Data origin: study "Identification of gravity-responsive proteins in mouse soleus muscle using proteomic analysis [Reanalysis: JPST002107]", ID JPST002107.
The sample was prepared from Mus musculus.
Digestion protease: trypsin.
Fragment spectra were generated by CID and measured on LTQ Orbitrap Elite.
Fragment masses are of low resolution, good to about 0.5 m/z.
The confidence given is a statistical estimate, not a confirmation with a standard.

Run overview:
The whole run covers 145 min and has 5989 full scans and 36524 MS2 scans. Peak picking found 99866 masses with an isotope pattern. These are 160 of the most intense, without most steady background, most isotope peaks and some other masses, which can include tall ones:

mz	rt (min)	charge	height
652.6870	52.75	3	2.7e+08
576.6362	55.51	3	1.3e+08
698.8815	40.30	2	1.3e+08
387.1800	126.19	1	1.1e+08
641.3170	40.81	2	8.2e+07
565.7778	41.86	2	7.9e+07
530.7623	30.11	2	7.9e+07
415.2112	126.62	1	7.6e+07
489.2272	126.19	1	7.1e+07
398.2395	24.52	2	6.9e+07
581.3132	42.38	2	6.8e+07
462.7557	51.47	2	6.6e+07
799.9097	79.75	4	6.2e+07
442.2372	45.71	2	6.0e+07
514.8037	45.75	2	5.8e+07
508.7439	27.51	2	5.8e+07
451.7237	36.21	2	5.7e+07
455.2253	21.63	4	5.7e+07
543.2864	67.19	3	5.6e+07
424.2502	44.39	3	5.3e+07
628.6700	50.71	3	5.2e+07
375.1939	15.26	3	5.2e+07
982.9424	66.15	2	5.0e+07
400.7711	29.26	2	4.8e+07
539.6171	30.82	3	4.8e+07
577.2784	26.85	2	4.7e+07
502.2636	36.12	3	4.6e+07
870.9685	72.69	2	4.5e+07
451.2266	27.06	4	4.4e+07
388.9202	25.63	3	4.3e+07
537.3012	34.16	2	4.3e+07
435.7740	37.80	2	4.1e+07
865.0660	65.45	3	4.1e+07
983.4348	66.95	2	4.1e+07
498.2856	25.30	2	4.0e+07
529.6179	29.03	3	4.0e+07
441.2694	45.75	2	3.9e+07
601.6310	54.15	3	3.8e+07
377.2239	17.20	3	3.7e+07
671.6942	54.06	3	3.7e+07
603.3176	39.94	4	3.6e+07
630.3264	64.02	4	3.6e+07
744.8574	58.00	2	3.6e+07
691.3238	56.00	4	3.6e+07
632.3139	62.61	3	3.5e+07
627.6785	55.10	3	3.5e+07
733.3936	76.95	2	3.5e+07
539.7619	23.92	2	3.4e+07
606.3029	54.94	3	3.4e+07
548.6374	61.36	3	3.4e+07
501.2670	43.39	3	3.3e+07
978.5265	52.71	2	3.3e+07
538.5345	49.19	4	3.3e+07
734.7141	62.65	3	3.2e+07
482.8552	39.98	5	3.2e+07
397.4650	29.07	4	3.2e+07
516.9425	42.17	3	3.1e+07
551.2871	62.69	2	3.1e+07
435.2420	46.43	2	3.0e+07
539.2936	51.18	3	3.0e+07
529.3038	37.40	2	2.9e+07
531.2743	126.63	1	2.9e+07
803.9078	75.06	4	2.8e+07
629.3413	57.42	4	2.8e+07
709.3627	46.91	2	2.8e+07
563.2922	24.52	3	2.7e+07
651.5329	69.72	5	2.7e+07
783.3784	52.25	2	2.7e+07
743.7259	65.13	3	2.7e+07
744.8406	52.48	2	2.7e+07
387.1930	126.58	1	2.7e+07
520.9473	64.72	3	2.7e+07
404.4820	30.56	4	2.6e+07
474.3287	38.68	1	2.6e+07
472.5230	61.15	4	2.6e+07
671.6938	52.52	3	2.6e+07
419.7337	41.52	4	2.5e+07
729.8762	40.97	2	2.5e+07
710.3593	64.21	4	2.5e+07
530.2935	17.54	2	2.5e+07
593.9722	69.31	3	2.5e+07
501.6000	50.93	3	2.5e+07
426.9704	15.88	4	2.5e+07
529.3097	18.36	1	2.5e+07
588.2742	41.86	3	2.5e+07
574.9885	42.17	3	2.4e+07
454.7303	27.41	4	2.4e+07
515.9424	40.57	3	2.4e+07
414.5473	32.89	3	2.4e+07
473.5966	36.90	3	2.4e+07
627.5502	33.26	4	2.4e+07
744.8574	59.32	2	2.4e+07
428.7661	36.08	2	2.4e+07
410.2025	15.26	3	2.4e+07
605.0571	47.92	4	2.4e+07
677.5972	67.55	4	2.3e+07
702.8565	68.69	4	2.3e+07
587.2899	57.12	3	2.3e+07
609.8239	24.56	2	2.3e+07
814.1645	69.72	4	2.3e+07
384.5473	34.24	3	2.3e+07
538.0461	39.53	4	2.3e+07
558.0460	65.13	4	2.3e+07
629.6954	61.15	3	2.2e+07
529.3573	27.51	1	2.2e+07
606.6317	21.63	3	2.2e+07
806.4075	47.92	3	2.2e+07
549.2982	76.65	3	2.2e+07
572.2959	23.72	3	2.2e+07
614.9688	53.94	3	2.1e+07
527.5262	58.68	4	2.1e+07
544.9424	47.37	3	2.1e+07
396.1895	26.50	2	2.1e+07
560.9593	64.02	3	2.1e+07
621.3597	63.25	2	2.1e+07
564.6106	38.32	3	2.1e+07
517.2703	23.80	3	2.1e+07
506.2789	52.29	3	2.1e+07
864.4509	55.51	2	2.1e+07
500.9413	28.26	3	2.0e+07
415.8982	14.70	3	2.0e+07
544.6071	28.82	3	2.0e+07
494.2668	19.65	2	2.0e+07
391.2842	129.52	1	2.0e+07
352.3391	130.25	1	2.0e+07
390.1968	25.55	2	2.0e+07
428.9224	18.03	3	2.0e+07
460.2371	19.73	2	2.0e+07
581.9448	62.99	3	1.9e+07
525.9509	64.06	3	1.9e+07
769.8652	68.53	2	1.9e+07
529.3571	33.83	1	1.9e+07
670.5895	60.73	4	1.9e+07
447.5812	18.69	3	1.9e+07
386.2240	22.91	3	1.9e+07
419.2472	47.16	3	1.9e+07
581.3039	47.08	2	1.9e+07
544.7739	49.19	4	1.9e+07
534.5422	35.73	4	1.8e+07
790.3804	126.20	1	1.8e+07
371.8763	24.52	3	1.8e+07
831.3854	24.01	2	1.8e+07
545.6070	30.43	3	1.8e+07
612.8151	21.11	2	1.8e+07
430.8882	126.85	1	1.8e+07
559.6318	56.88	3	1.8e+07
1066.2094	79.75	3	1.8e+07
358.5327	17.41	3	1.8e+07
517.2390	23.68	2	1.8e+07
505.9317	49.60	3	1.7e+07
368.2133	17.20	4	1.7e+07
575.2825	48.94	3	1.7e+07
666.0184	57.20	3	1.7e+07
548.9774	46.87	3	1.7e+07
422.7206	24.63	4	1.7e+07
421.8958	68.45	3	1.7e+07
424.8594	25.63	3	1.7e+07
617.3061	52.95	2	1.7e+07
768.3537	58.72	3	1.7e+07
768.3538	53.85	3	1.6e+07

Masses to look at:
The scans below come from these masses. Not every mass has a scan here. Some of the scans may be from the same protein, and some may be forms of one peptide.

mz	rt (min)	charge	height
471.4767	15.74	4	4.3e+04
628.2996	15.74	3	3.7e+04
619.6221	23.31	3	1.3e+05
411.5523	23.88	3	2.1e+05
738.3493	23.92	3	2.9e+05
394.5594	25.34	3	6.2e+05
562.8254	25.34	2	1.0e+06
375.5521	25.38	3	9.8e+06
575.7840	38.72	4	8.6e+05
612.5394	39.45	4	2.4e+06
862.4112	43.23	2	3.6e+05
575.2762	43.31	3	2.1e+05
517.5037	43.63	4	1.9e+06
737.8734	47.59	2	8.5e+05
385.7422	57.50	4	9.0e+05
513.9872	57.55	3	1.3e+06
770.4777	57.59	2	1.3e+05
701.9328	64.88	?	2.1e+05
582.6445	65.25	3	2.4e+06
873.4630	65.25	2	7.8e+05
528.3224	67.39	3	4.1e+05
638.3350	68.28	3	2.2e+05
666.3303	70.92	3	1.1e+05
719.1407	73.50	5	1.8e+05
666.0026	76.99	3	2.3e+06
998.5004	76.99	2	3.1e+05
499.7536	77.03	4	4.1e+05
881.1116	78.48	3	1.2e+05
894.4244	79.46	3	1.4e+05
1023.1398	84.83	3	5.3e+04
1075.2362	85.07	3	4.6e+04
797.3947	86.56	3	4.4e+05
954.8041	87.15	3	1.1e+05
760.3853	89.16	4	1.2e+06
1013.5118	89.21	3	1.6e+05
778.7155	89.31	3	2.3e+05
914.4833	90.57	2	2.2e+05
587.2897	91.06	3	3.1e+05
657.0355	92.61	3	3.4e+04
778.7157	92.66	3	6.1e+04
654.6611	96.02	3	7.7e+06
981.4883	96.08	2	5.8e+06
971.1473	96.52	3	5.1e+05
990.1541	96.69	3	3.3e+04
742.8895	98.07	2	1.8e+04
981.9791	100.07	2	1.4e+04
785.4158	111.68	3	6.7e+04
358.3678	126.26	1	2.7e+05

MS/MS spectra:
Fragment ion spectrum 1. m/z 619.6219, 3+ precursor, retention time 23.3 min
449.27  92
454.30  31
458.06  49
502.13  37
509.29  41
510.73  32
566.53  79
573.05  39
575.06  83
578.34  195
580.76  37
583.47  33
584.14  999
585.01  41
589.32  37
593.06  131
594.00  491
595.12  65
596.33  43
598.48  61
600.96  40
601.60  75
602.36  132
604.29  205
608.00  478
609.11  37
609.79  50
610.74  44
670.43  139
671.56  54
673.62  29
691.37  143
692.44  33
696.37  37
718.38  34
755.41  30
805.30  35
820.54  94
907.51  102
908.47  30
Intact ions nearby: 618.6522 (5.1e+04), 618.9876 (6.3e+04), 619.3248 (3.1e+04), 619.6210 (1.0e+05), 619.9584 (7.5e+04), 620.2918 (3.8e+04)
Likeliest peptide: QK[Carbamidomethyl]YEESQSELESSQK
Estimated confidence: 15%
Lower-ranked matches: [Carbamidomethyl]-QKYEESQSELESSQK [15%]; QKYE[Carbamidomethyl]ESQSELESSQK [5%]
The peaks do not settle the modification site.
Source protein: Myosin-7 (Myh7, Q91Z83) (or a close relative), if the peptide is right
Peak annotations (first sequence):
449.27	y4
454.30	y8(2+)
575.06	b9-18(2+)
578.34	y5
584.14	b9(2+)
589.32	b4-17
691.37	y6
692.44	y6 M+1
718.38	b5-17
820.54	y7
907.51	y8
908.47	y8 M+1

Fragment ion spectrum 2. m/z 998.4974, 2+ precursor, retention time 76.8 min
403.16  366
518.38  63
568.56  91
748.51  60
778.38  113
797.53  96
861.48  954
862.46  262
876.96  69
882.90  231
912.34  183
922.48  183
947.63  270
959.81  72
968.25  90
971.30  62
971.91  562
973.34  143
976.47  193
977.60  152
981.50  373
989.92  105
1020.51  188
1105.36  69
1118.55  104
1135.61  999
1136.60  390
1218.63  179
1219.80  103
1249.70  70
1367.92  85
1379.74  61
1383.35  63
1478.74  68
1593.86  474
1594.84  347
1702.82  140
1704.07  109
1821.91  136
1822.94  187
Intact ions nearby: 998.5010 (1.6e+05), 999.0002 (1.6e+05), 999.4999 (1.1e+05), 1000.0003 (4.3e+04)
Likeliest peptide: HRLQNEIEDLMVDVER
Estimated confidence: 99%
Lower-ranked matches: none close
Source protein: Myosin-7 (Myh7, Q91Z83) (or a close relative)
Peak annotations:
403.16	y3
568.56	b9(2+)
748.51	y6
778.38	b6
797.53	b13(2+)
861.48	y7
862.46	y7 M+1
976.47	y8
977.60	y8 M+1
1020.51	b8
1105.36	y9
1118.55	b9-17
1135.61	b9
1136.60	b9 M+1
1218.63	y10
1219.80	y10 M+1
1379.74	b11
1478.74	b12
1593.86	b13
1594.84	b13 M+1
1702.82	y14
1821.91	b15
1822.94	b15 M+1

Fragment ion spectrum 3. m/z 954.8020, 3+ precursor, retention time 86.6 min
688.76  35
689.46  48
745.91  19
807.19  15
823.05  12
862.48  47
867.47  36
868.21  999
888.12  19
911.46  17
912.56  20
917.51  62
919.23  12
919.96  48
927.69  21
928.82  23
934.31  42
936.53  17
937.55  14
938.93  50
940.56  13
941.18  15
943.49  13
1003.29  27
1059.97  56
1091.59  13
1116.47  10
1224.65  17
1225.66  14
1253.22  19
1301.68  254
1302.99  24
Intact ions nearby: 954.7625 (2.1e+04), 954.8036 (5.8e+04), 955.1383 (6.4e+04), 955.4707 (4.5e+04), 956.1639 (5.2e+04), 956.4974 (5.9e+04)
Likeliest peptide: IFPGDTILETGEVIPPMRDFPDQ[Deamidated]HH
Estimated confidence: 60%
Lower-ranked matches: IFPGDTILETGEVIPPMR[Deamidated]DFPDQHH [20%]
The peaks do not settle the modification site.
Source protein: NADH dehydrogenase [ubiquinone] 1 beta subcomplex subunit 6 (Ndufb6, Q3UIU2), if the peptide is right
Peak annotations (first sequence):
689.46	y11(2+)
868.21	y23(3+)
938.93	y16(2+)
1059.97	y18(2+)
1301.68	y23(2+)

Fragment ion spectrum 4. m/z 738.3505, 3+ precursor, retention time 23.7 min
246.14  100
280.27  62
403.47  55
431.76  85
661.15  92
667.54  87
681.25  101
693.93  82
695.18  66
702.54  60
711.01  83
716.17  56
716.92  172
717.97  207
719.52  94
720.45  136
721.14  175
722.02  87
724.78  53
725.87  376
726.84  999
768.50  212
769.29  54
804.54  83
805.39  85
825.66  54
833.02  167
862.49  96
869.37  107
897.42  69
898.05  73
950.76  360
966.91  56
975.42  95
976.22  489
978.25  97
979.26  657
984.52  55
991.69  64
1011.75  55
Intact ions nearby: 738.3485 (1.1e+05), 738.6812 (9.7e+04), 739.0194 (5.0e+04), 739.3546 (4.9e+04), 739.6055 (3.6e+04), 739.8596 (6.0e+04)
Likeliest peptide: no peptide assigned

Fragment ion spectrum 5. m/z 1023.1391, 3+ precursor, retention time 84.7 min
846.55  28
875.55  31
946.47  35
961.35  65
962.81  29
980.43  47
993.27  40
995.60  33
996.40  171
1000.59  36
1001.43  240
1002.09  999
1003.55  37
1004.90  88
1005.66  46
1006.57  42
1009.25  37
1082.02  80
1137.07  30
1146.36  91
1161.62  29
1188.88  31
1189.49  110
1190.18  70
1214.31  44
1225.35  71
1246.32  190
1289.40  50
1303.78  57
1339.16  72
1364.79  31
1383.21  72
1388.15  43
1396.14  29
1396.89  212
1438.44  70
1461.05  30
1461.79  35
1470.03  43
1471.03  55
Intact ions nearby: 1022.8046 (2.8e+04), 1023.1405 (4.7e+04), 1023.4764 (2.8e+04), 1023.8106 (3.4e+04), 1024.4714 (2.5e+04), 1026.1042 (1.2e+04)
Likeliest peptide: KM[Oxidation]DADLSQLQTEVEEAVQEC[Carbamidomethyl]RN[Deamidated]AEEK
Estimated confidence: 55%
Lower-ranked matches: KM[Oxidation]DADLSQLQTEVEEAVQ[Deamidated]EC[Carbamidomethyl]RNAEEK [25%]
The peaks do not settle the modification site.
Source protein: Myosin-7 (Myh7, Q91Z83), if the peptide is right
Peak annotations (first sequence):
846.55	y14(2+)
1001.43	b9-17
1082.02	y18(2+)
1189.49	y20(2+)
1246.32	y21(2+)
1303.78	y22(2+)
1339.16	y23(2+)
1396.89	y24(2+) or b24(2+)

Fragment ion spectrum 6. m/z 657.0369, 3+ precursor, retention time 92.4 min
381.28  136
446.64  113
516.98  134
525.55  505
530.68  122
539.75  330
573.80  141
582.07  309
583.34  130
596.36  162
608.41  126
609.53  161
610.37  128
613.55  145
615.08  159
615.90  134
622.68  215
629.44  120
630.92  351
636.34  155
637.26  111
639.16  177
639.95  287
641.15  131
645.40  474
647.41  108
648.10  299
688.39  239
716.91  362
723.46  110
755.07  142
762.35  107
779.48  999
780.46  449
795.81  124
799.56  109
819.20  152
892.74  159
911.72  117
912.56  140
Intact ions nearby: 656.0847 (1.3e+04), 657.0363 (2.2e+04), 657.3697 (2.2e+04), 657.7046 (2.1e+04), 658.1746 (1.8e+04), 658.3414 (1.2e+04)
Likeliest peptide: FGQNFLEKLIGIEVPHK
Estimated confidence: 99%
Lower-ranked matches: none close
Source protein: Sarcalumenin (Srl, Q7TQ48)
Peak annotations:
381.28	y3
539.75	b9(2+)
609.53	y5
688.39	y12(2+)
762.35	y13(2+)
779.48	y7
780.46	y7 M+1
819.20	y14(2+)
892.74	y8
911.72	y16(2+)

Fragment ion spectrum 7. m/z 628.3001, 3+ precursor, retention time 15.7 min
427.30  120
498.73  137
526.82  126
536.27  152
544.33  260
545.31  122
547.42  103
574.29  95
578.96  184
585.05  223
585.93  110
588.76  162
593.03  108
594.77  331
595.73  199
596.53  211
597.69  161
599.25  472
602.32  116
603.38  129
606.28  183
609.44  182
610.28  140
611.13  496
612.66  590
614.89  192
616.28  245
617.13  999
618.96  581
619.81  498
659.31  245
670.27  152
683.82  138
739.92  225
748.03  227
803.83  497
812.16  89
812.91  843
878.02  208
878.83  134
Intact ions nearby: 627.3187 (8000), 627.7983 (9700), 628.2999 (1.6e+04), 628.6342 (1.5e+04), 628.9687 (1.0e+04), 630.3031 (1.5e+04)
Likeliest peptide: MQEQKQQEGHDGGAALR
Estimated confidence: 90%
Lower-ranked matches: none close
Source protein: Leiomodin-2 (Lmod2, Q3UHZ5)
Peak annotations:
427.30	y9(2+)
544.33	y6 or b9(2+)
612.66	b10(2+)
659.31	y7
670.27	b11(2+)
683.82	y13(2+)
748.03	y14(2+)

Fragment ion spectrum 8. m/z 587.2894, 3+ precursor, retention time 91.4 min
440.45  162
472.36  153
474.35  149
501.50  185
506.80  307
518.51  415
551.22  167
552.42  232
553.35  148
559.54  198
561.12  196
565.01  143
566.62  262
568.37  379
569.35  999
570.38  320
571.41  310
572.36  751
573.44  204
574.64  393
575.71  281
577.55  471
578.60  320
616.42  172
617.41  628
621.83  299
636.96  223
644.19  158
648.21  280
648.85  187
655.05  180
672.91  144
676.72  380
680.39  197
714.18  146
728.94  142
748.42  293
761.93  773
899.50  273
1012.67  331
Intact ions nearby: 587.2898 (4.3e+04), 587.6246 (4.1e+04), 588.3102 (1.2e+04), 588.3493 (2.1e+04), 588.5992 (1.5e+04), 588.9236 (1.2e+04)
Likeliest peptide: [Carbamidomethyl]-LQNEIEDLMVDVER
Estimated confidence: 25%
Lower-ranked matches: LQNE[Carbamidomethyl]IEDLMVDVER [10%]
The peaks do not settle the modification site.
Source protein: Myosin-7 (Myh7, Q91Z83) (or a close relative), if the peptide is right
Peak annotations (first sequence):
506.80	b8(2+)
518.51	y4
572.36	b9(2+)
617.41	y5
621.83	b10(2+)
728.94	b12(2+)
748.42	y6
899.50	b7
1012.67	b8

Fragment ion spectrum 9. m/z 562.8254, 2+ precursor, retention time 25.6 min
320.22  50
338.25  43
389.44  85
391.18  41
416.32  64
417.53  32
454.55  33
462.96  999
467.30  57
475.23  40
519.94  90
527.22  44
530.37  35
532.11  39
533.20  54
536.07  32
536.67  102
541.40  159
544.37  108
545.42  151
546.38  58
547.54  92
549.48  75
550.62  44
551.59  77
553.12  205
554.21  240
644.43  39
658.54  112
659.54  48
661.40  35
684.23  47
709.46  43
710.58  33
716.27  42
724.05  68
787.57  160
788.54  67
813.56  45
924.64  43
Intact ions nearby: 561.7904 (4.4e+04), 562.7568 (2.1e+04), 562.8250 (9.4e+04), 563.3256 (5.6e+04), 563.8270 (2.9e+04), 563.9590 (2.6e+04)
Likeliest peptide: SIHELEKIR
Estimated confidence: 99%
Lower-ranked matches: none close
Source protein: Myosin-7 (Myh7, Q91Z83)
Peak annotations:
320.22	b3-18
338.25	b3
416.32	y3
462.96	y7(2+)
467.30	b4
545.42	y4
546.38	y4 M+1
554.21	parent-18(2+)
658.54	y5
659.54	y5 M+1
709.46	b6
787.57	y6
788.54	y6 M+1
924.64	y7

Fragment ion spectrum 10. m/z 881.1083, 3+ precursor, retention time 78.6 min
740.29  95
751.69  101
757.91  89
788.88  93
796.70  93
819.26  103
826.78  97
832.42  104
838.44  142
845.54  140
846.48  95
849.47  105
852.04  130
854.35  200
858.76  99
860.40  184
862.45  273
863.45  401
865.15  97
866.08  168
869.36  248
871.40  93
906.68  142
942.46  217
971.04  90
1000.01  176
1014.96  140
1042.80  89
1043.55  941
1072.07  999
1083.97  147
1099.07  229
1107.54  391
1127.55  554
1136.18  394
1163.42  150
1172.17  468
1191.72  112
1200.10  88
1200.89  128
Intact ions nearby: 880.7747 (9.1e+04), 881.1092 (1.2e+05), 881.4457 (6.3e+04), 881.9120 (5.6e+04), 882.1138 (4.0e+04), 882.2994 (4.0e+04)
Likeliest peptide: AGLEQGSDAGYLAESQK[Carboxymethyl]FGELALTK
Estimated confidence: 30%
Lower-ranked matches: none close
Source protein: Trifunctional enzyme subunit alpha, mitochondrial (Hadha, Q8BMS1), if the peptide is right
Peak annotations:
740.29	b8-18 or y13(2+)
869.36	b10-17 or y15-18(2+)
942.46	y17(2+)
1000.01	y18(2+)
1043.55	y19(2+)
1072.07	y20(2+)
1136.18	y21(2+)
1200.89	y22(2+)

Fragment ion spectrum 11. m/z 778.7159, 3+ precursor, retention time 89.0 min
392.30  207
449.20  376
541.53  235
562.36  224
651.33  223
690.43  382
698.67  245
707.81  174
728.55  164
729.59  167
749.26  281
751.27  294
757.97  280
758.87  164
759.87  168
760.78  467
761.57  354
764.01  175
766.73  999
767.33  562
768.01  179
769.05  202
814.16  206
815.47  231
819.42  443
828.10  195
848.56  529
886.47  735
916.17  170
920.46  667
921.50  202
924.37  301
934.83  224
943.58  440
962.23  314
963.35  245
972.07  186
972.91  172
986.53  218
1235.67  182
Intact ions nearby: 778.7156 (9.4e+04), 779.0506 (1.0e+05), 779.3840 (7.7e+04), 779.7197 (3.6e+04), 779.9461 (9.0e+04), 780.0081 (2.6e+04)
Likeliest peptide: EN[Deamidated]KNLQEEISDLTEQLGSTGK
Estimated confidence: 45%
Lower-ranked matches: ENKN[Deamidated]LQEEISDLTEQLGSTGK [40%]; ENKNLQ[Deamidated]EEISDLTEQLGSTGK [10%]
The peaks do not settle the modification site.
Source protein: Myosin-7 (Myh7, Q91Z83)
Peak annotations (first sequence):
392.30	y4
449.20	y5
562.36	y6
651.33	b11(2+)
690.43	y7
707.81	b12(2+)
819.42	y8
920.46	y9
921.50	y9 M+1
924.37	y17(2+)
943.58	b16(2+)
972.07	b17(2+)
986.53	b8
1235.67	y12

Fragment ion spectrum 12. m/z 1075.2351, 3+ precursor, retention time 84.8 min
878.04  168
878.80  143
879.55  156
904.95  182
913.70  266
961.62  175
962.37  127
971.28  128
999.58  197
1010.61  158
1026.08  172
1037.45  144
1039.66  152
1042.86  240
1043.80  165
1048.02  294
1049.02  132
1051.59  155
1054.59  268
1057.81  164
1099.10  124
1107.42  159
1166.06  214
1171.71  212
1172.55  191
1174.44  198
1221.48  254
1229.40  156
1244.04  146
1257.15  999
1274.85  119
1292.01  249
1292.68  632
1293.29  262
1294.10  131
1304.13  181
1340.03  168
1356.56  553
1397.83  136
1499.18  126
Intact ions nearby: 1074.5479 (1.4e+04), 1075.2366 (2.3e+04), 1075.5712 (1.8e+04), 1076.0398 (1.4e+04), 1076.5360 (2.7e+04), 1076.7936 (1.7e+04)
Likeliest peptide: IIDAVKAGLEQGSDAGYLAESQKFGELALTK picked at isotope +1
Estimated confidence: 45%
Lower-ranked matches: IIDAVKAGLEQ[Deamidated]GSDAGYLAESQKFGELALTK [30%]; IIDAVKAGLEQGSDAGYLAESQ[Deamidated]KFGELALTK [5%]
Source protein: Trifunctional enzyme subunit alpha, mitochondrial (Hadha, Q8BMS1)
Peak annotations (first sequence):
878.04	y16(2+)
913.70	y17(2+)
999.58	y29(3+)
1010.61	b10
1042.86	y20(2+)
1171.71	y22(2+)
1221.48	y11
1274.85	b25(2+)
1292.01	y25(2+)
1356.56	y26(2+)

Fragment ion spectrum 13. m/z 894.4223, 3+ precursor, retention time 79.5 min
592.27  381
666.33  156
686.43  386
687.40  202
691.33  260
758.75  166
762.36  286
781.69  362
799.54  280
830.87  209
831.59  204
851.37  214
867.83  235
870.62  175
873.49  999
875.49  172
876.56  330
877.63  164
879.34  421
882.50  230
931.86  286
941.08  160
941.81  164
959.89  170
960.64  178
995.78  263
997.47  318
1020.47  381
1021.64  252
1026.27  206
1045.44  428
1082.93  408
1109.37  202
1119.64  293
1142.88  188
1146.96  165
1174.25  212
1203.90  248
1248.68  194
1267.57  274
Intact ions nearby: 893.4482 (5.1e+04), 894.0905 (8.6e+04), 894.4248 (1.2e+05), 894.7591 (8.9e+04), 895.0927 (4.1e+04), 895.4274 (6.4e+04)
Likeliest peptide: KK[Carboxymethyl]M[Oxidation]DADLSQLQTEVEEAVQEC[Carbamidomethyl]R
Estimated confidence: 35%
Lower-ranked matches: K[Carboxymethyl]KM[Oxidation]DADLSQLQTEVEEAVQEC[Carbamidomethyl]R [35%]
The peaks do not settle the modification site.
Source protein: Myosin-7 (Myh7, Q91Z83), if the peptide is right
Peak annotations (first sequence):
592.27	y4
691.33	y5
762.36	y6
781.69	b13(2+)
831.59	b14(2+)
876.56	b7
877.63	b7 M+1
959.89	y16(2+)
960.64	b16(2+)
1020.47	y8
1021.64	y8 M+1
1045.44	b18(2+)
1119.64	y9
1174.25	b20(2+)
1248.68	y10

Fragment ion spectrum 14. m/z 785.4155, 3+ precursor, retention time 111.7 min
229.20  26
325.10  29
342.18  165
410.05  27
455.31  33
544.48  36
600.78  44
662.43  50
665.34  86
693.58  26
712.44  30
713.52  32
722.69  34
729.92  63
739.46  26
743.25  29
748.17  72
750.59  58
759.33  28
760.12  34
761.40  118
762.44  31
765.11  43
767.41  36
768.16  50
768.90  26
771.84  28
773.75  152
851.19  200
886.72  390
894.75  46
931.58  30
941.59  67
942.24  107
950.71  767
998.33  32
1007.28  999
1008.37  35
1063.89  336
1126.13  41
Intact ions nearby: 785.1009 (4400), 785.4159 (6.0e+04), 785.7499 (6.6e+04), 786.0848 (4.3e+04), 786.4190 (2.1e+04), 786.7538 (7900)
Likeliest peptide: NNLLQAELEELRAVVEQTER
Estimated confidence: 99%
Lower-ranked matches: none close
Source protein: Myosin-7 (Myh7, Q91Z83) (or a close relative)
Peak annotations:
229.20	b2
325.10	b3-17
342.18	b3
455.31	b4
544.48	y9(2+)
600.78	y10(2+)
662.43	y5
665.34	y11(2+)
712.44	b12(2+)
729.92	y12(2+)
748.17	b13(2+)
761.40	y6
762.44	y6 M+1
851.19	y14(2+)
886.72	y15(2+)
931.58	y8
950.71	y16(2+)
1007.28	y17(2+)
1063.89	y18(2+)

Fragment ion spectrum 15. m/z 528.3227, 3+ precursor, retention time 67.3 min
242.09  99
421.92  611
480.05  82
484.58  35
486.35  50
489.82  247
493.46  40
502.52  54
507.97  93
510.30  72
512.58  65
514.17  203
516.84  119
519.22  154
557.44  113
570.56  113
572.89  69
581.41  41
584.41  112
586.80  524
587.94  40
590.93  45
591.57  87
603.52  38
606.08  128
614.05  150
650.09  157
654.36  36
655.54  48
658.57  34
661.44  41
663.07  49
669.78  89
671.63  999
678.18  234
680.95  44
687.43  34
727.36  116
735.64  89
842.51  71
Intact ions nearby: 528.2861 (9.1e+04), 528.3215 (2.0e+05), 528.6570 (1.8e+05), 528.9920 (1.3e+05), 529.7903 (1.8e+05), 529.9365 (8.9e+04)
Likeliest peptide: LQDLVDK[Carbamyl]LQLKVK
Estimated confidence: 45%
Lower-ranked matches: LQDLVDKLQLK[Carbamyl]VK [20%]; LQDLVDKLQLKVK[Carbamyl] [10%]
The peaks do not settle the modification site.
Source protein: Myosin-7 (Myh7, Q91Z83) (or a close relative), if the peptide is right
Peak annotations (first sequence):
242.09	b2
507.97	y8(2+)
557.44	y9(2+)
614.05	y10(2+)
669.78	b11(2+)
671.63	y11(2+)
735.64	y12(2+)

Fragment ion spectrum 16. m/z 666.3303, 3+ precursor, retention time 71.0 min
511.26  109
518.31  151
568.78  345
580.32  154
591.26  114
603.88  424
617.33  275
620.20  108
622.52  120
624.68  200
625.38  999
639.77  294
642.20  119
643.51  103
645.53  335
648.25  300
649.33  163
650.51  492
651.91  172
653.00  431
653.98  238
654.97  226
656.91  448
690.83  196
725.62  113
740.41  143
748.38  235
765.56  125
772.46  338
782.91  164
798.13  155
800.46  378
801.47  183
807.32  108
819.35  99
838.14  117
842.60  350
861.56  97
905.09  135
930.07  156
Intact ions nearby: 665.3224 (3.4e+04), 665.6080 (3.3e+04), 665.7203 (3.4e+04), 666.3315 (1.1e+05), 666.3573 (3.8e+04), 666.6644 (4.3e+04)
Relative to scan 2, the neutral mass is about 0.99 Da heavier. Recurring here: that scan's b9(2+), y6 and y7.
Likeliest peptide: HRLQN[Deamidated]EIEDLMVDVER
Estimated confidence: 75%
Lower-ranked matches: HRLQ[Deamidated]NEIEDLMVDVER [15%]
The peaks do not settle the modification site.
Source protein: Myosin-7 (Myh7, Q91Z83) (or a close relative)
Peak annotations (first sequence):
511.26	b8(2+)
518.31	y4
568.78	b9(2+)
617.33	y5
625.38	b10(2+)
650.51	b5
690.83	b11(2+)
740.41	b12(2+)
748.38	y6
798.13	b13(2+)
861.56	y7

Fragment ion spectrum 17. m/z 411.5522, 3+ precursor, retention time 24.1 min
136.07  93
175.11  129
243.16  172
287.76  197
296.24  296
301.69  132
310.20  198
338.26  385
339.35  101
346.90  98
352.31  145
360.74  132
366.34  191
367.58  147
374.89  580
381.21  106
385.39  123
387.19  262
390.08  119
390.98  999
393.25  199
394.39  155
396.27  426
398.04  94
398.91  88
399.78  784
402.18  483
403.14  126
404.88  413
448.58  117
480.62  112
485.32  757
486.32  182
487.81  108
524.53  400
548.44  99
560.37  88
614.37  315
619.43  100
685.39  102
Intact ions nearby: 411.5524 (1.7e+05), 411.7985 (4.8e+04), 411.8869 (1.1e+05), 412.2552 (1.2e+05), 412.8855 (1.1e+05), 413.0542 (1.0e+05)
Likeliest peptide: [Carbamidomethyl]-KKAYAEFYR
Estimated confidence: 50%
Lower-ranked matches: K[Carbamidomethyl]KAYAEFYR [30%]; KK[Carbamidomethyl]AYAEFYR [5%]
The peaks do not settle the modification site.
Source protein: Cytochrome c oxidase subunit 6C (Cox6c, Q9CPQ1)
Peak annotations (first sequence):
136.07	Y immonium
175.11	y1
243.16	y3(2+)
296.24	b2-18
310.20	b5(2+)
338.26	y2
374.89	b6(2+)
385.39	b3
448.58	b7(2+)
485.32	y3
486.32	y3 M+1
524.53	y8(2+)
548.44	b4
614.37	y4
619.43	b5
685.39	y5

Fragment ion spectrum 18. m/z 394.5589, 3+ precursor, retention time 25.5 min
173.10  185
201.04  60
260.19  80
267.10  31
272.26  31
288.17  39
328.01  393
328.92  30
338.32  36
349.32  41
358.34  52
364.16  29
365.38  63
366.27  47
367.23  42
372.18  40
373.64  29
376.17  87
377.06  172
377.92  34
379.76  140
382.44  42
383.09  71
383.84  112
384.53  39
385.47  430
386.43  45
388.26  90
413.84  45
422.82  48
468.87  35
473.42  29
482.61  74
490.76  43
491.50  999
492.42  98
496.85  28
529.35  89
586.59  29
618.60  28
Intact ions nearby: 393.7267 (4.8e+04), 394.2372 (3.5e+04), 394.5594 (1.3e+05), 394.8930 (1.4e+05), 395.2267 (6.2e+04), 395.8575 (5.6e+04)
Likeliest peptide: SIHELEK[Carbamidomethyl]IR
Estimated confidence: 40%
Lower-ranked matches: SIHELE[Carbamidomethyl]KIR [5%]
The peaks do not settle the modification site.
Source protein: Myosin-7 (Myh7, Q91Z83), if the peptide is right
Peak annotations (first sequence):
173.10	a2
201.04	b2
288.17	y2
328.01	y7(3+)
338.32	b3
358.34	y5(2+)
422.82	y6(2+)
473.42	y3
491.50	y7(2+)

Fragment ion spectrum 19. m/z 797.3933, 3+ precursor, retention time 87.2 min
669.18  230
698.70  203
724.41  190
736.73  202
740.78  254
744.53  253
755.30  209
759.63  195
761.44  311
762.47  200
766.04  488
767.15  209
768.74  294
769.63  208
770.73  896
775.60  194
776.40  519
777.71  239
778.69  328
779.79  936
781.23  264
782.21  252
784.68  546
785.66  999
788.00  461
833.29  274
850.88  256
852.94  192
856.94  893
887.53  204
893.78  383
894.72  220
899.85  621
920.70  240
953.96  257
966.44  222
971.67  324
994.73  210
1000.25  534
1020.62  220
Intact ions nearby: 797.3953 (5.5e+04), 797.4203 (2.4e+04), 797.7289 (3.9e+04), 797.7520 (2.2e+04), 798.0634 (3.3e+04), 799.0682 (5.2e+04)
Likeliest peptide: [Carbamidomethyl]-ENKNLQEEISDLTEQLGSTGK
Estimated confidence: 25%
Lower-ranked matches: none close
Source protein: Myosin-7 (Myh7, Q91Z83), if the peptide is right
Peak annotations:
850.88	b14(2+)
971.67	b16(2+)
1000.25	b17(2+)

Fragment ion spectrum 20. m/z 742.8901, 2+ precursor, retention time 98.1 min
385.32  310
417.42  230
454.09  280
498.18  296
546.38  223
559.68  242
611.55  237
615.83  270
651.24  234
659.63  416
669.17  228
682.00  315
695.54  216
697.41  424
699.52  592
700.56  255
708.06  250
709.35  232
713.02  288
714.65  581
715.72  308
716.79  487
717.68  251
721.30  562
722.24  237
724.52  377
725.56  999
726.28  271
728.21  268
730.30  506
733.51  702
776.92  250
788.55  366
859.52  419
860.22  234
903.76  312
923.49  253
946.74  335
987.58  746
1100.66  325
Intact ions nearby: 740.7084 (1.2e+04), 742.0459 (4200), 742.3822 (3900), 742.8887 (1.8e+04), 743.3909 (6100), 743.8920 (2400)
Likeliest peptide: [Carbamyl]-NNLLQAELEELR
Estimated confidence: 80%
Lower-ranked matches: none close
Source protein: Myosin-7 (Myh7, Q91Z83) (or a close relative), if the peptide is right
Peak annotations:
385.32	b3
417.42	y3
498.18	b4
546.38	y4
659.63	y5
697.41	b6
788.55	y6
859.52	y7
987.58	y8
1100.66	y9

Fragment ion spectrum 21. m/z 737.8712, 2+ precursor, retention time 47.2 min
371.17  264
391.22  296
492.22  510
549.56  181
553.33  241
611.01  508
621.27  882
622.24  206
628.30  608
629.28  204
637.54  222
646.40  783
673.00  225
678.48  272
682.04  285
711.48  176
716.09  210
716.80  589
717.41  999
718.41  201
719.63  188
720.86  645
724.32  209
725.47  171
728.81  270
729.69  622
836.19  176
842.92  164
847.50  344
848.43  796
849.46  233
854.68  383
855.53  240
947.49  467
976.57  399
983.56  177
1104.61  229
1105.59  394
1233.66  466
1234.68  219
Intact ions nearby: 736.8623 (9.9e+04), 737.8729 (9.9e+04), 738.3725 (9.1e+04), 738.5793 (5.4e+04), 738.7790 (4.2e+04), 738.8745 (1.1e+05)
Likeliest peptide: [Carbamidomethyl]-LAEQELIETSER
Estimated confidence: 65%
Lower-ranked matches: none close
Source protein: Myosin-7 (Myh7, Q91Z83) (or a close relative), if the peptide is right
Peak annotations:
371.17	b3
391.22	y3
492.22	y4
621.27	y5
622.24	y5 M+1
628.30	b5
629.28	b5 M+1
724.32	b6-17
728.81	parent-18(2+)
847.50	y7
976.57	y8
983.56	b8
1104.61	y9
1233.66	y10
1234.68	y10 M+1

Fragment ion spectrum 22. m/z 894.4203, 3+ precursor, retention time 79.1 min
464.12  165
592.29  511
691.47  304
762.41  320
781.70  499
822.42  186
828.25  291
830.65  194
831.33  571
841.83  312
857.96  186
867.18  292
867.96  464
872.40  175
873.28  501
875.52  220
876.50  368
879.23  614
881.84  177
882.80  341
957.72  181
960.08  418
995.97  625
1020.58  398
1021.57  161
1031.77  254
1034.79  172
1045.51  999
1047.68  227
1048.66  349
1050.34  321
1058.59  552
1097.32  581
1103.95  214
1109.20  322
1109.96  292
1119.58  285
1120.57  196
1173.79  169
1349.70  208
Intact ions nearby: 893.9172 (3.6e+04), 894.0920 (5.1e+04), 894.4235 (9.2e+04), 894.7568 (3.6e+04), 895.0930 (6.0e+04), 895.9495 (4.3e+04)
Likeliest peptide: KK[Carboxymethyl]M[Oxidation]DADLSQLQTEVEEAVQEC[Carbamidomethyl]R
Estimated confidence: 20%
Lower-ranked matches: K[Carboxymethyl]KM[Oxidation]DADLSQLQTEVEEAVQEC[Carbamidomethyl]R [15%]
The peaks do not settle the modification site.
Source protein: Myosin-7 (Myh7, Q91Z83), if the peptide is right
Peak annotations (first sequence):
464.12	y3
592.29	y4
691.47	y5
762.41	y6
781.70	b13(2+)
822.42	b14-18(2+)
831.33	b14(2+)
876.50	b7
960.08	y16(2+)
995.97	b17(2+)
1020.58	y8
1021.57	y8 M+1
1045.51	b18(2+)
1119.58	y9
1120.57	y9 M+1
1349.70	y11

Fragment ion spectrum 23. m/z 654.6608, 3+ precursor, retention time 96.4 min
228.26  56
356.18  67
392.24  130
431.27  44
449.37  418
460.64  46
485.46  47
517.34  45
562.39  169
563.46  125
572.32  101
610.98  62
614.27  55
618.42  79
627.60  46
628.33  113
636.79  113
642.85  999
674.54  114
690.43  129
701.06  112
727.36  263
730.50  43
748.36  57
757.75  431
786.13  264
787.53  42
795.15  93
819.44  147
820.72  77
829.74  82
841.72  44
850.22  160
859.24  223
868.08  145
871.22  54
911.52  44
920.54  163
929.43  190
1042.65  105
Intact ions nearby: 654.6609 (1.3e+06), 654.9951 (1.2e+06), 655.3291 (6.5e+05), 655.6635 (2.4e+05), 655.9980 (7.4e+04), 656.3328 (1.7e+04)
Likeliest peptide: NLQEEISDLTEQLGSTGK
Estimated confidence: 99%
Lower-ranked matches: none close
Source protein: Myosin-7 (Myh7, Q91Z83)
Peak annotations:
228.26	b2
356.18	b3
392.24	y4
431.27	y5-18
449.37	y5
460.64	y9(2+)
485.46	b4
517.34	y10(2+)
562.39	y6
572.32	b10(2+)
614.27	b5
618.42	y12(2+)
636.79	b11(2+)
690.43	y7
701.06	b12(2+)
727.36	b6
730.50	y14-18(2+)
748.36	b13-18(2+)
757.75	b13(2+)
786.13	b14(2+)
795.15	y15-18(2+)
819.44	y8
829.74	b15(2+)
868.08	y16(2+)
911.52	b8-18
920.54	y9
929.43	b8
1042.65	b9

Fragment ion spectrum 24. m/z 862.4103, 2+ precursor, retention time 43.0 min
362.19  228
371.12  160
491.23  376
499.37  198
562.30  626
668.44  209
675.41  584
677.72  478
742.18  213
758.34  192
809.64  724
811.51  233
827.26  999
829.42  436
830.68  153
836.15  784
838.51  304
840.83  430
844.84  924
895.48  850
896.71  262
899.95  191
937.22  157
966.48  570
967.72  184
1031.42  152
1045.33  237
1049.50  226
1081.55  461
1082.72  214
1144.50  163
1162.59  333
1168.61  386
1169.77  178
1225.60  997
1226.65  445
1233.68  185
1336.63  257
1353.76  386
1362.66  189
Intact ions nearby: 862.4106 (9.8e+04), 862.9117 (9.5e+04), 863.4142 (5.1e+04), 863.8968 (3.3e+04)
Likeliest peptide: AGLEQGSDAGYLAESQK
Estimated confidence: 99%
Lower-ranked matches: none close
Source protein: Trifunctional enzyme subunit alpha, mitochondrial (Hadha, Q8BMS1)
Peak annotations:
362.19	y3
371.12	b4
491.23	y4
499.37	b5
562.30	y5
668.44	y13-18(2+)
675.41	y6
677.72	y13(2+)
742.18	y14(2+)
758.34	b8
811.51	b9-18
827.26	y16(2+)
829.42	b9
838.51	y7
895.48	y8
966.48	y9
1031.42	b11-18
1049.50	b11
1081.55	y10
1082.72	y10 M+1
1144.50	b12-18
1162.59	b12
1168.61	y11
1169.77	y11 M+1
1225.60	y12
1226.65	y12 M+1
1233.68	b13
1336.63	y13-17
1353.76	y13
1362.66	b14

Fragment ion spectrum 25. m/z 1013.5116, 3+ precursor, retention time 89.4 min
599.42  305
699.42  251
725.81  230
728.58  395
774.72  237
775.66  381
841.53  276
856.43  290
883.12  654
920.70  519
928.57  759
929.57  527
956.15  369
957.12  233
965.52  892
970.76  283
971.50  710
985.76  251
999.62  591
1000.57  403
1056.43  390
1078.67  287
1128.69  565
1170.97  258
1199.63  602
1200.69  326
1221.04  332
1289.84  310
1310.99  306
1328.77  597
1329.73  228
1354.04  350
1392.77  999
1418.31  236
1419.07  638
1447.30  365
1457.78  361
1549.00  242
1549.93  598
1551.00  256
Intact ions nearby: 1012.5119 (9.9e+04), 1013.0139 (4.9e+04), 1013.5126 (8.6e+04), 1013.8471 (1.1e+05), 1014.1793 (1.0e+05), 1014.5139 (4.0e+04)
Likeliest peptide: KQLEAEKLELQSALEEAEASLEHEEGK
Estimated confidence: 99%
Lower-ranked matches: none close
Source protein: Myosin-7 (Myh7, Q91Z83)
Peak annotations:
599.42	y5
699.42	b6
728.58	y6
841.53	y7
920.70	b16(2+)
928.57	y8
929.57	y8 M+1
956.15	b17(2+)
985.76	y18(2+)
999.62	y9
1000.57	y9 M+1
1056.43	b19(2+)
1128.69	y10
1170.97	y21(2+)
1199.63	y11
1200.69	y11 M+1
1221.04	b22(2+)
1310.99	b11
1328.77	y12
1329.73	y12 M+1
1354.04	b24(2+)
1418.31	b25(2+)
1457.78	y13

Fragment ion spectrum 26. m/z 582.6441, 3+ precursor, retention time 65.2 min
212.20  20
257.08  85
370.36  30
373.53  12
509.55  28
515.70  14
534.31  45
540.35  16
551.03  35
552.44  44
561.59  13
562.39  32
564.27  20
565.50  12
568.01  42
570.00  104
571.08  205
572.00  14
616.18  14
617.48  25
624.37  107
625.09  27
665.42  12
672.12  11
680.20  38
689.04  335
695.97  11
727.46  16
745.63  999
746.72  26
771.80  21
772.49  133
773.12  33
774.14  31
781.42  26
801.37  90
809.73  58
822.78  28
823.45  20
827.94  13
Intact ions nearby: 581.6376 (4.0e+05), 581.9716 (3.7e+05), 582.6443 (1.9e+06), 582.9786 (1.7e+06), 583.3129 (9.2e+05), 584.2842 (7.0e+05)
Likeliest peptide: [Carbamidomethyl]-AQLEFNQIKAEIER
Estimated confidence: 85%
Lower-ranked matches: none close
Source protein: Myosin-7 (Myh7, Q91Z83) (or a close relative)
Peak annotations:
257.08	b2
370.36	b3
551.03	y9(2+)
617.48	y5
624.37	y10(2+)
689.04	y11(2+)
745.63	y6 or y12(2+)
801.37	y13-17(2+)
809.73	y13(2+)

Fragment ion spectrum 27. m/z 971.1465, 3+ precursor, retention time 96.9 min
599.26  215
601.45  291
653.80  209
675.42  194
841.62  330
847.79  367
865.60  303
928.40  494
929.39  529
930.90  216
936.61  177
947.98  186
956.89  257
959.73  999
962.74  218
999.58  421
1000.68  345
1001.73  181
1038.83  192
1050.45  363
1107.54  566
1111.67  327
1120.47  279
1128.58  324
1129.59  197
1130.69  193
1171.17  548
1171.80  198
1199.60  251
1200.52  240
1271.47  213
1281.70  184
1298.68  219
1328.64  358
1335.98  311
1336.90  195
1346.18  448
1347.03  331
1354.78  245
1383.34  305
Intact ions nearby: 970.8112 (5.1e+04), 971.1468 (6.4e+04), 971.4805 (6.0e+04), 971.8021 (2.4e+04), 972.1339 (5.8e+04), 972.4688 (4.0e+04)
Relative to scan 25, this peptide measures about 127.10 Da lighter. Shared peaks include that scan's y5, y7, y8, y9, y10, y11, y12 and y21(2+). Shifted by that mass, divided by the ion's charge: scan 25's b25(2+) to 1354.78 (b24(2+) here).
Likeliest peptide: QLEAEKLELQ[Deamidated]SALEEAEASLEHEEGK
Estimated confidence: 50%
Lower-ranked matches: QLEAEKLELQSALEEAEASLEHEEGK picked at isotope +1 [25%]
A deamidated peptide is hard to tell from a heavier isotope of the unmodified one.
Source protein: Myosin-7 (Myh7, Q91Z83), if the peptide is right
Peak annotations (first sequence):
599.26	y5
841.62	y7
928.40	y8
929.39	y17(2+)
947.98	b17-18(2+)
956.89	b17(2+)
999.58	y9
1050.45	y19(2+)
1128.58	y10
1129.59	y10 M+1
1171.17	y21(2+)
1199.60	y11
1271.47	y23(2+)
1328.64	y12
1335.98	y24(2+)
1354.78	b24(2+)
1383.34	b25(2+)

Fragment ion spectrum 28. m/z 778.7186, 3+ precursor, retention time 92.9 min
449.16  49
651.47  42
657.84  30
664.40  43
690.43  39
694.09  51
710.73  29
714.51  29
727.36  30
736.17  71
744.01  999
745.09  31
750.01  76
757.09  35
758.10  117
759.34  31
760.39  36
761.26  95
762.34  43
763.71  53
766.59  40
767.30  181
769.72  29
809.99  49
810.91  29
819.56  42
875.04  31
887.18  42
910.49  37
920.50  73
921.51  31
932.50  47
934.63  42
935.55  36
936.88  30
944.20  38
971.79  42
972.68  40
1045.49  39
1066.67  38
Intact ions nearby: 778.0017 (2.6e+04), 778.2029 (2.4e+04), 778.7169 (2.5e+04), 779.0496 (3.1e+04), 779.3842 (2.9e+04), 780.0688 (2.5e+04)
Likeliest peptide: ENKNLQEEISDLTEQLGSTGK picked at isotope +1
Estimated confidence: 45%
Lower-ranked matches: EN[Deamidated]KNLQEEISDLTEQLGSTGK [20%]; ENKN[Deamidated]LQEEISDLTEQLGSTGK [5%]
Source protein: Myosin-7 (Myh7, Q91Z83), if the peptide is right
Peak annotations (first sequence):
449.16	y5
690.43	y7
727.36	b6
758.10	b13(2+)
819.56	y8
920.50	y9
921.51	y9 M+1

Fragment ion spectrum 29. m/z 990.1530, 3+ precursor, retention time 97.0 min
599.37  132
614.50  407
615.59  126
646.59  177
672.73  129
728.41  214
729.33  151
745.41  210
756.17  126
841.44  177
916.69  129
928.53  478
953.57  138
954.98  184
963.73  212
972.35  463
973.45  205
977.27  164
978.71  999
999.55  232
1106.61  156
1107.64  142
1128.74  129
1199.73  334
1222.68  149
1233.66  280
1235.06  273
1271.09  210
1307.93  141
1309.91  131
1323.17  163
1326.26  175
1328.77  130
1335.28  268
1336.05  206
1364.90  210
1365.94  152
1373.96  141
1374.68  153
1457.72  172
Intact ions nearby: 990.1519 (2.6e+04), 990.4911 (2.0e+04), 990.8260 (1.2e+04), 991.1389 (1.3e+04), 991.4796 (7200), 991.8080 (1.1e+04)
Likeliest peptide: unknown

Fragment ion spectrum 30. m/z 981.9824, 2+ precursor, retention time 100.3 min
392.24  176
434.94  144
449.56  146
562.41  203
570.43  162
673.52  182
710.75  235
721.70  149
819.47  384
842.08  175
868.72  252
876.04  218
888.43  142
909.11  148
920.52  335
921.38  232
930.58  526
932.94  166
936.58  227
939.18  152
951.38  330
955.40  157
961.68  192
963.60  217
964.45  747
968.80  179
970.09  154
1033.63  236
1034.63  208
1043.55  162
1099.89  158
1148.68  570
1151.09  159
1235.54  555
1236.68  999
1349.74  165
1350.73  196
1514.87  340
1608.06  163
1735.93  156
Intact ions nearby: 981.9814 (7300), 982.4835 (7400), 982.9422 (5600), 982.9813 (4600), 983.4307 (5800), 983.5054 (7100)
Likeliest peptide: NLQ[Deamidated]EEISDLTEQLGSTGK
Estimated confidence: 40%
Lower-ranked matches: N[Deamidated]LQEEISDLTEQLGSTGK [25%]
The peaks do not settle the modification site.
Source protein: Myosin-7 (Myh7, Q91Z83), if the peptide is right
Peak annotations (first sequence):
392.24	y4
562.41	y6
819.47	y8
868.72	y16(2+)
920.52	y9
921.38	y9 M+1
930.58	b8
1033.63	y10
1043.55	b9
1148.68	y11
1235.54	y12
1514.87	b13
1735.93	y16

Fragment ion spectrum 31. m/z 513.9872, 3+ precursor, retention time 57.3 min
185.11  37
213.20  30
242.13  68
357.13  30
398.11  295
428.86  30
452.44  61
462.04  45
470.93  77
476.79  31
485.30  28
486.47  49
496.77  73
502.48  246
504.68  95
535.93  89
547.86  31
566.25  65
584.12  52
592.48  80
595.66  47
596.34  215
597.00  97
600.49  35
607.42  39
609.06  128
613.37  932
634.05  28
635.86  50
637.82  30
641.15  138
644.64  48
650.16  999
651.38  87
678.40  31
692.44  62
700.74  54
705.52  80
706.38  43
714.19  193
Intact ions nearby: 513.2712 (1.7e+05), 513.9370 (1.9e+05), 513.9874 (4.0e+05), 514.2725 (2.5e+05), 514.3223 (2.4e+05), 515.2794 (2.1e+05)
Likeliest peptide: LQDLVDKLQLKVK
Estimated confidence: 98%
Lower-ranked matches: none close
Source protein: Myosin-7 (Myh7, Q91Z83) (or a close relative)
Peak annotations:
242.13	b2
357.13	b3
398.11	b7-18(2+) or b7-17(2+)
428.86	y7(2+)
486.47	y8(2+)
535.93	y9(2+)
592.48	y10(2+)
641.15	y11-18(2+)
650.16	y11(2+)
714.19	y12(2+)

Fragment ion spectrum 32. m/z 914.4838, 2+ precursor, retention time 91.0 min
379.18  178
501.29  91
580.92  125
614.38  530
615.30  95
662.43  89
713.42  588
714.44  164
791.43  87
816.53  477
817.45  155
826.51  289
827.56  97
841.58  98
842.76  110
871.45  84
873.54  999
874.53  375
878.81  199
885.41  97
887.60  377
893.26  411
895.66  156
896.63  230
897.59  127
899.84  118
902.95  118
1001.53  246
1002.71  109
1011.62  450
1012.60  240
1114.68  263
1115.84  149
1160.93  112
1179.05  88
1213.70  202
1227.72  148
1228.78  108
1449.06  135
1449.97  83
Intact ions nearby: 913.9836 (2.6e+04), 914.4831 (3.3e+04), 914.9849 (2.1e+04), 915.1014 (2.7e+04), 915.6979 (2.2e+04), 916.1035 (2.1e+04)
Likeliest peptide: [Carbamyl]-TTQQIVLQGPGPWGFR
Estimated confidence: 85%
Lower-ranked matches: none close
Source protein: PDZ and LIM domain protein 1 (Pdlim1, O70400)
Peak annotations:
379.18	y3
501.29	y9(2+)
662.43	y5
714.44	b6
816.53	y7
817.45	y7 M+1
827.56	b7
842.76	y15(2+)
873.54	y8
874.53	y8 M+1
1001.53	y9
1002.71	y9 M+1
1012.60	b9
1114.68	y10
1115.84	y10 M+1
1213.70	y11

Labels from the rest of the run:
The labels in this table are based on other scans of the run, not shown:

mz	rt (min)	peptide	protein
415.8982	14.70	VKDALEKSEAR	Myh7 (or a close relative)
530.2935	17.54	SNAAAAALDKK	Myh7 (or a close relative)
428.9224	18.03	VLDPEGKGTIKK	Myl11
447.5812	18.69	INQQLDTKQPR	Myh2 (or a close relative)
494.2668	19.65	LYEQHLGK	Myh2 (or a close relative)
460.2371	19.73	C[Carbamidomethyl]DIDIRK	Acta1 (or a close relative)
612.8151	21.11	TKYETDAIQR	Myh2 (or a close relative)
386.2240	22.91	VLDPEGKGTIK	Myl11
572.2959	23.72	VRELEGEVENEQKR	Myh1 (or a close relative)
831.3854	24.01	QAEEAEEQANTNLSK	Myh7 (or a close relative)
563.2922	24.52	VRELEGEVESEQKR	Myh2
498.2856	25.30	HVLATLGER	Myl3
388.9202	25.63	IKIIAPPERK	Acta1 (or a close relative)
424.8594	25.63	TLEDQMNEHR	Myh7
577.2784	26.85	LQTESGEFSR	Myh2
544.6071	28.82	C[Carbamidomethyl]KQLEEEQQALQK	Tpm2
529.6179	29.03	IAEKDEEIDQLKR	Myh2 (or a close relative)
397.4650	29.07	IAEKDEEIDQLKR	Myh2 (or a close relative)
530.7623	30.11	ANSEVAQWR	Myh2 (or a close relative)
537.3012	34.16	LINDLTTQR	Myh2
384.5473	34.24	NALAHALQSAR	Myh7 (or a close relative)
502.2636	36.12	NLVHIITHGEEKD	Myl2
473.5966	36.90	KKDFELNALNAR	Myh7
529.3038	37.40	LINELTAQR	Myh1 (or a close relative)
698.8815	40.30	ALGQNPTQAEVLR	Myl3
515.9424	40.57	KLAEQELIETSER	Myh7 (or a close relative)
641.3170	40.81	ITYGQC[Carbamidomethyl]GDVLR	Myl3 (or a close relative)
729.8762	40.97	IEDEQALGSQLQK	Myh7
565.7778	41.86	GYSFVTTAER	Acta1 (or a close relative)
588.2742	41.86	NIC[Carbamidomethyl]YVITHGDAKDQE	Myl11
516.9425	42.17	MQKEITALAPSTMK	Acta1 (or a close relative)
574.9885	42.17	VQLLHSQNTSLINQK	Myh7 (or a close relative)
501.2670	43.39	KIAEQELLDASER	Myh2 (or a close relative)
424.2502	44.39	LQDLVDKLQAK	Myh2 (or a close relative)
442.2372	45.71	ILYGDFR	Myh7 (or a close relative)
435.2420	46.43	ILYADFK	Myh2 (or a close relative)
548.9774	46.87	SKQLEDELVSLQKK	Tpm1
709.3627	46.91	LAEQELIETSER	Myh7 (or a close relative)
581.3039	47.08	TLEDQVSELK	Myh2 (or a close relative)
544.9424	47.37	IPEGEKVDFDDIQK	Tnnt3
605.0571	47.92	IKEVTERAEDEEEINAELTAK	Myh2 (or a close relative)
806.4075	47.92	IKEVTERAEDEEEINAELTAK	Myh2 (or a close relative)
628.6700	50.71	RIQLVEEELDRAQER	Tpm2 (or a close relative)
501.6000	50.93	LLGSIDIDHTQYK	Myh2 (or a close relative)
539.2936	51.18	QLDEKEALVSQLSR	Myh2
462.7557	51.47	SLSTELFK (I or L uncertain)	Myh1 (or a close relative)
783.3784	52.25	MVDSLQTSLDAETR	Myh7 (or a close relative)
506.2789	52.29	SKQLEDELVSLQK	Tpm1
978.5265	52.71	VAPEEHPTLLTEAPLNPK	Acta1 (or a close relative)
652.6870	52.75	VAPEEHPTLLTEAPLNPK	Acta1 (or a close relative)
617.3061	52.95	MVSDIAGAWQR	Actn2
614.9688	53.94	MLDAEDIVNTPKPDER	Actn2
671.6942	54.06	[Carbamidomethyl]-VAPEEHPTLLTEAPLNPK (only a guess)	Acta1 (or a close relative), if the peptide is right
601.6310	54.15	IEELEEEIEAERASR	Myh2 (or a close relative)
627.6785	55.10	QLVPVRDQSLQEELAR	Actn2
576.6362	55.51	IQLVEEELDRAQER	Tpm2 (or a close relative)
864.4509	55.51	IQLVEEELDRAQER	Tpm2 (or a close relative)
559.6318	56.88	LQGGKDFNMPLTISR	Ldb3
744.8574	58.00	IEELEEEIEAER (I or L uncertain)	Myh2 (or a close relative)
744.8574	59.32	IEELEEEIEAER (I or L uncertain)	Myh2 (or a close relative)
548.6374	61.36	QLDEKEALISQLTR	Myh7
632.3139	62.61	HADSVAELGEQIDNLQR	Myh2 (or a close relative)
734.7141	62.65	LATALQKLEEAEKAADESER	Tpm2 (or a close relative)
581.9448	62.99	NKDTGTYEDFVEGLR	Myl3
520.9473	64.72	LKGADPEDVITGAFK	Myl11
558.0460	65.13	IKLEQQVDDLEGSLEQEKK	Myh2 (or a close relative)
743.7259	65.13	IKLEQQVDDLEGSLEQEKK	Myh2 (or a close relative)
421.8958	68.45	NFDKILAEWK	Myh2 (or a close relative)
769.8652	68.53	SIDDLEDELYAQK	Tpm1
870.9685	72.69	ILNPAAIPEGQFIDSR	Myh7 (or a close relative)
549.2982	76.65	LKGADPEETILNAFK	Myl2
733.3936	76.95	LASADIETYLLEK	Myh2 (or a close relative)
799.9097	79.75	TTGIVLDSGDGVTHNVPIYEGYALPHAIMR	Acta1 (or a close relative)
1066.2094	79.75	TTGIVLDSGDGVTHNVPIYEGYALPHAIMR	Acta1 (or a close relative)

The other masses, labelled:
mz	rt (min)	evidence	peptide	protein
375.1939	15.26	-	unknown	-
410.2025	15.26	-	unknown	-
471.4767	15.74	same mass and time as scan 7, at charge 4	MQEQKQQEGHDGGAALR	Lmod2
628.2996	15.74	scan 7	MQEQKQQEGHDGGAALR	Lmod2
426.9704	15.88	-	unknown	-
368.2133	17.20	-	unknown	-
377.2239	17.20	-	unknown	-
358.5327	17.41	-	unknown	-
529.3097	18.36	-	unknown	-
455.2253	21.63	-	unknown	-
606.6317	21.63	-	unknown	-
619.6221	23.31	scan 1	QK[Carbamidomethyl]YEESQSELESSQK (only a guess)	Myh7 (or a close relative), if the peptide is right
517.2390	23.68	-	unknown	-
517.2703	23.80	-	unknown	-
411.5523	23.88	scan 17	[Carbamidomethyl]-KKAYAEFYR (site uncertain)	Cox6c
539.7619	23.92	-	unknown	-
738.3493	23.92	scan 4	unknown	-
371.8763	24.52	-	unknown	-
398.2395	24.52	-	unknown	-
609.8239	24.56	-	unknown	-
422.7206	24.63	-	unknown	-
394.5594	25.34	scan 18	SIHELEK[Carbamidomethyl]IR (only a guess)	Myh7, if the peptide is right
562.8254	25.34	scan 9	SIHELEKIR	Myh7
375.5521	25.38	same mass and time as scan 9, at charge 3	SIHELEKIR	Myh7
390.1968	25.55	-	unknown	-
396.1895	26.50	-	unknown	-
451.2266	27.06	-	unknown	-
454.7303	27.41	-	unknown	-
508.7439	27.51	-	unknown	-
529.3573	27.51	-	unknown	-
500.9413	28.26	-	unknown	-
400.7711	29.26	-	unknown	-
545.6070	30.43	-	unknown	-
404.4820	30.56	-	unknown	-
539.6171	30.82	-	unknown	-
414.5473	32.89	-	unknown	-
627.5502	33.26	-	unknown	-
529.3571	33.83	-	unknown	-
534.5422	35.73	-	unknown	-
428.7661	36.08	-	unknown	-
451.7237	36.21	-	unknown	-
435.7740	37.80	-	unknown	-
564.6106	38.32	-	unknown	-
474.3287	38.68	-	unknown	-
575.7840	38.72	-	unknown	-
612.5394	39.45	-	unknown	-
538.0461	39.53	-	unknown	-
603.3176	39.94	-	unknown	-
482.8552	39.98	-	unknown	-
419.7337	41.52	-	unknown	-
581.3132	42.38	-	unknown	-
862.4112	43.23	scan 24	AGLEQGSDAGYLAESQK	Hadha
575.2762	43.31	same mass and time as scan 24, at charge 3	AGLEQGSDAGYLAESQK	Hadha
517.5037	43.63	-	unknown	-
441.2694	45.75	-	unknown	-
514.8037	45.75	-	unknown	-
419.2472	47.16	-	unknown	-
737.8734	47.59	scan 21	[Carbamidomethyl]-LAEQELIETSER (uncertain)	Myh7 (or a close relative), if the peptide is right
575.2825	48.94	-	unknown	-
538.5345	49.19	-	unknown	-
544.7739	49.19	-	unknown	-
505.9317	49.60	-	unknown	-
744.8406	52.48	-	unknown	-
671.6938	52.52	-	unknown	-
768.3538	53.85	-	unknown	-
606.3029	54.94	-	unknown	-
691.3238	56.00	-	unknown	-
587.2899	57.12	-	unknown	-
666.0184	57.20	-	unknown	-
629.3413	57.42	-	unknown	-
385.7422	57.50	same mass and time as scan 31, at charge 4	LQDLVDKLQLKVK	Myh7 (or a close relative)
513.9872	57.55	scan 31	LQDLVDKLQLKVK	Myh7 (or a close relative)
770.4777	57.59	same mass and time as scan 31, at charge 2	LQDLVDKLQLKVK	Myh7 (or a close relative)
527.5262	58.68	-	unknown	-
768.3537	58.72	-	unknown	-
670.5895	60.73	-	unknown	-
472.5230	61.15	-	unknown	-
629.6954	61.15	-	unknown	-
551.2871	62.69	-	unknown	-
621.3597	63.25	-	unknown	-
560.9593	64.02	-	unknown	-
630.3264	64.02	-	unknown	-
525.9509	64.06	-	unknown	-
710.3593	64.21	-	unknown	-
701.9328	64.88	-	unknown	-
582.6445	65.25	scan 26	[Carbamidomethyl]-AQLEFNQIKAEIER	Myh7 (or a close relative)
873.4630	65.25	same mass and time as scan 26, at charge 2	[Carbamidomethyl]-AQLEFNQIKAEIER	Myh7 (or a close relative)
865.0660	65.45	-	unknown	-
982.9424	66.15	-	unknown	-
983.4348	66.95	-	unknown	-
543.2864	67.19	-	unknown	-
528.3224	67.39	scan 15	LQDLVDK[Carbamyl]LQLKVK (only a guess)	Myh7 (or a close relative), if the peptide is right
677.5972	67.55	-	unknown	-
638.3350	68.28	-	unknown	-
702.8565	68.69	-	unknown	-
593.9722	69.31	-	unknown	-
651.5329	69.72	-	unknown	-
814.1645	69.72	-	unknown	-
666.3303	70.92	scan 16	HRLQN[Deamidated]EIEDLMVDVER (site uncertain)	Myh7 (or a close relative)
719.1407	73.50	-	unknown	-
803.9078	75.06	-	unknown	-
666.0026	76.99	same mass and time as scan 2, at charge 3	HRLQNEIEDLMVDVER	Myh7 (or a close relative)
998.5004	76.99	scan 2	HRLQNEIEDLMVDVER	Myh7 (or a close relative)
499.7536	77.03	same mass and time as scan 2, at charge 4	HRLQNEIEDLMVDVER	Myh7 (or a close relative)
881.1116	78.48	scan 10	AGLEQGSDAGYLAESQK[Carboxymethyl]FGELALTK (only a guess)	Hadha, if the peptide is right
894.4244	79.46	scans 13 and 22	KK[Carboxymethyl]M[Oxidation]DADLSQLQTEVEEAVQEC[Carbamidomethyl]R (only a guess)	Myh7, if the peptide is right
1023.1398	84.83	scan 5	KM[Oxidation]DADLSQLQTEVEEAVQEC[Carbamidomethyl]RN[Deamidated]AEEK (uncertain)	Myh7, if the peptide is right
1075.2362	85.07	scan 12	IIDAVKAGLEQGSDAGYLAESQKFGELALTK picked at isotope +1 (modification uncertain)	Hadha
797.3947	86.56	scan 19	[Carbamidomethyl]-ENKNLQEEISDLTEQLGSTGK (only a guess)	Myh7, if the peptide is right
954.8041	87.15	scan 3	IFPGDTILETGEVIPPMRDFPDQ[Deamidated]HH (uncertain)	Ndufb6, if the peptide is right
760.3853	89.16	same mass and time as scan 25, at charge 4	KQLEAEKLELQSALEEAEASLEHEEGK	Myh7
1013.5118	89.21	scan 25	KQLEAEKLELQSALEEAEASLEHEEGK	Myh7
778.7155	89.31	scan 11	EN[Deamidated]KNLQEEISDLTEQLGSTGK (site uncertain)	Myh7
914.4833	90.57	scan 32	[Carbamyl]-TTQQIVLQGPGPWGFR	Pdlim1
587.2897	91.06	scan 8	[Carbamidomethyl]-LQNEIEDLMVDVER (only a guess)	Myh7 (or a close relative), if the peptide is right
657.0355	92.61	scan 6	FGQNFLEKLIGIEVPHK	Srl
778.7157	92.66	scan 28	ENKNLQEEISDLTEQLGSTGK picked at isotope +1 (only a guess)	Myh7, if the peptide is right
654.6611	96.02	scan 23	NLQEEISDLTEQLGSTGK	Myh7
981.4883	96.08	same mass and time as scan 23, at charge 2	NLQEEISDLTEQLGSTGK	Myh7
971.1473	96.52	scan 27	QLEAEKLELQ[Deamidated]SALEEAEASLEHEEGK (uncertain)	Myh7, if the peptide is right
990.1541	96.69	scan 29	unknown	-
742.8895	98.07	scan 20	[Carbamyl]-NNLLQAELEELR (uncertain)	Myh7 (or a close relative), if the peptide is right
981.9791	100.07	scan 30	NLQ[Deamidated]EEISDLTEQLGSTGK (only a guess)	Myh7, if the peptide is right
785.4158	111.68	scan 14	NNLLQAELEELRAVVEQTER	Myh7 (or a close relative)
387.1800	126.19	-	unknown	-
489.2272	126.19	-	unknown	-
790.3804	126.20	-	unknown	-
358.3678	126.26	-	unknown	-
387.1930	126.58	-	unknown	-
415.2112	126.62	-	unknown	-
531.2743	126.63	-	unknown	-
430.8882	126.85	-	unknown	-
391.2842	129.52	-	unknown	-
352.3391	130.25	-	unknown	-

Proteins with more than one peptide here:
- Scans 2, 9, 11, 14, 16, 23, 25, 26 and 31: 8 peptides of Myosin-7 (Myh7, Q91Z83). These scans cover residues 1419-1434, 1501-1557, 1561-1574, 1678-1697 and 1864-1876 of its 1935 residues. 4 of the peptides could also come from a close relative. Scans 1, 5, 8, 13, 15, 18, 19, 20, 21, 22, 27, 28 and 30 may belong here too.
- Scans 12 and 24: 2 peptides of Trifunctional enzyme subunit alpha, mitochondrial (Hadha, Q8BMS1). These scans cover residues 304-334 of its 763 residues. Scan 10 may belong here too.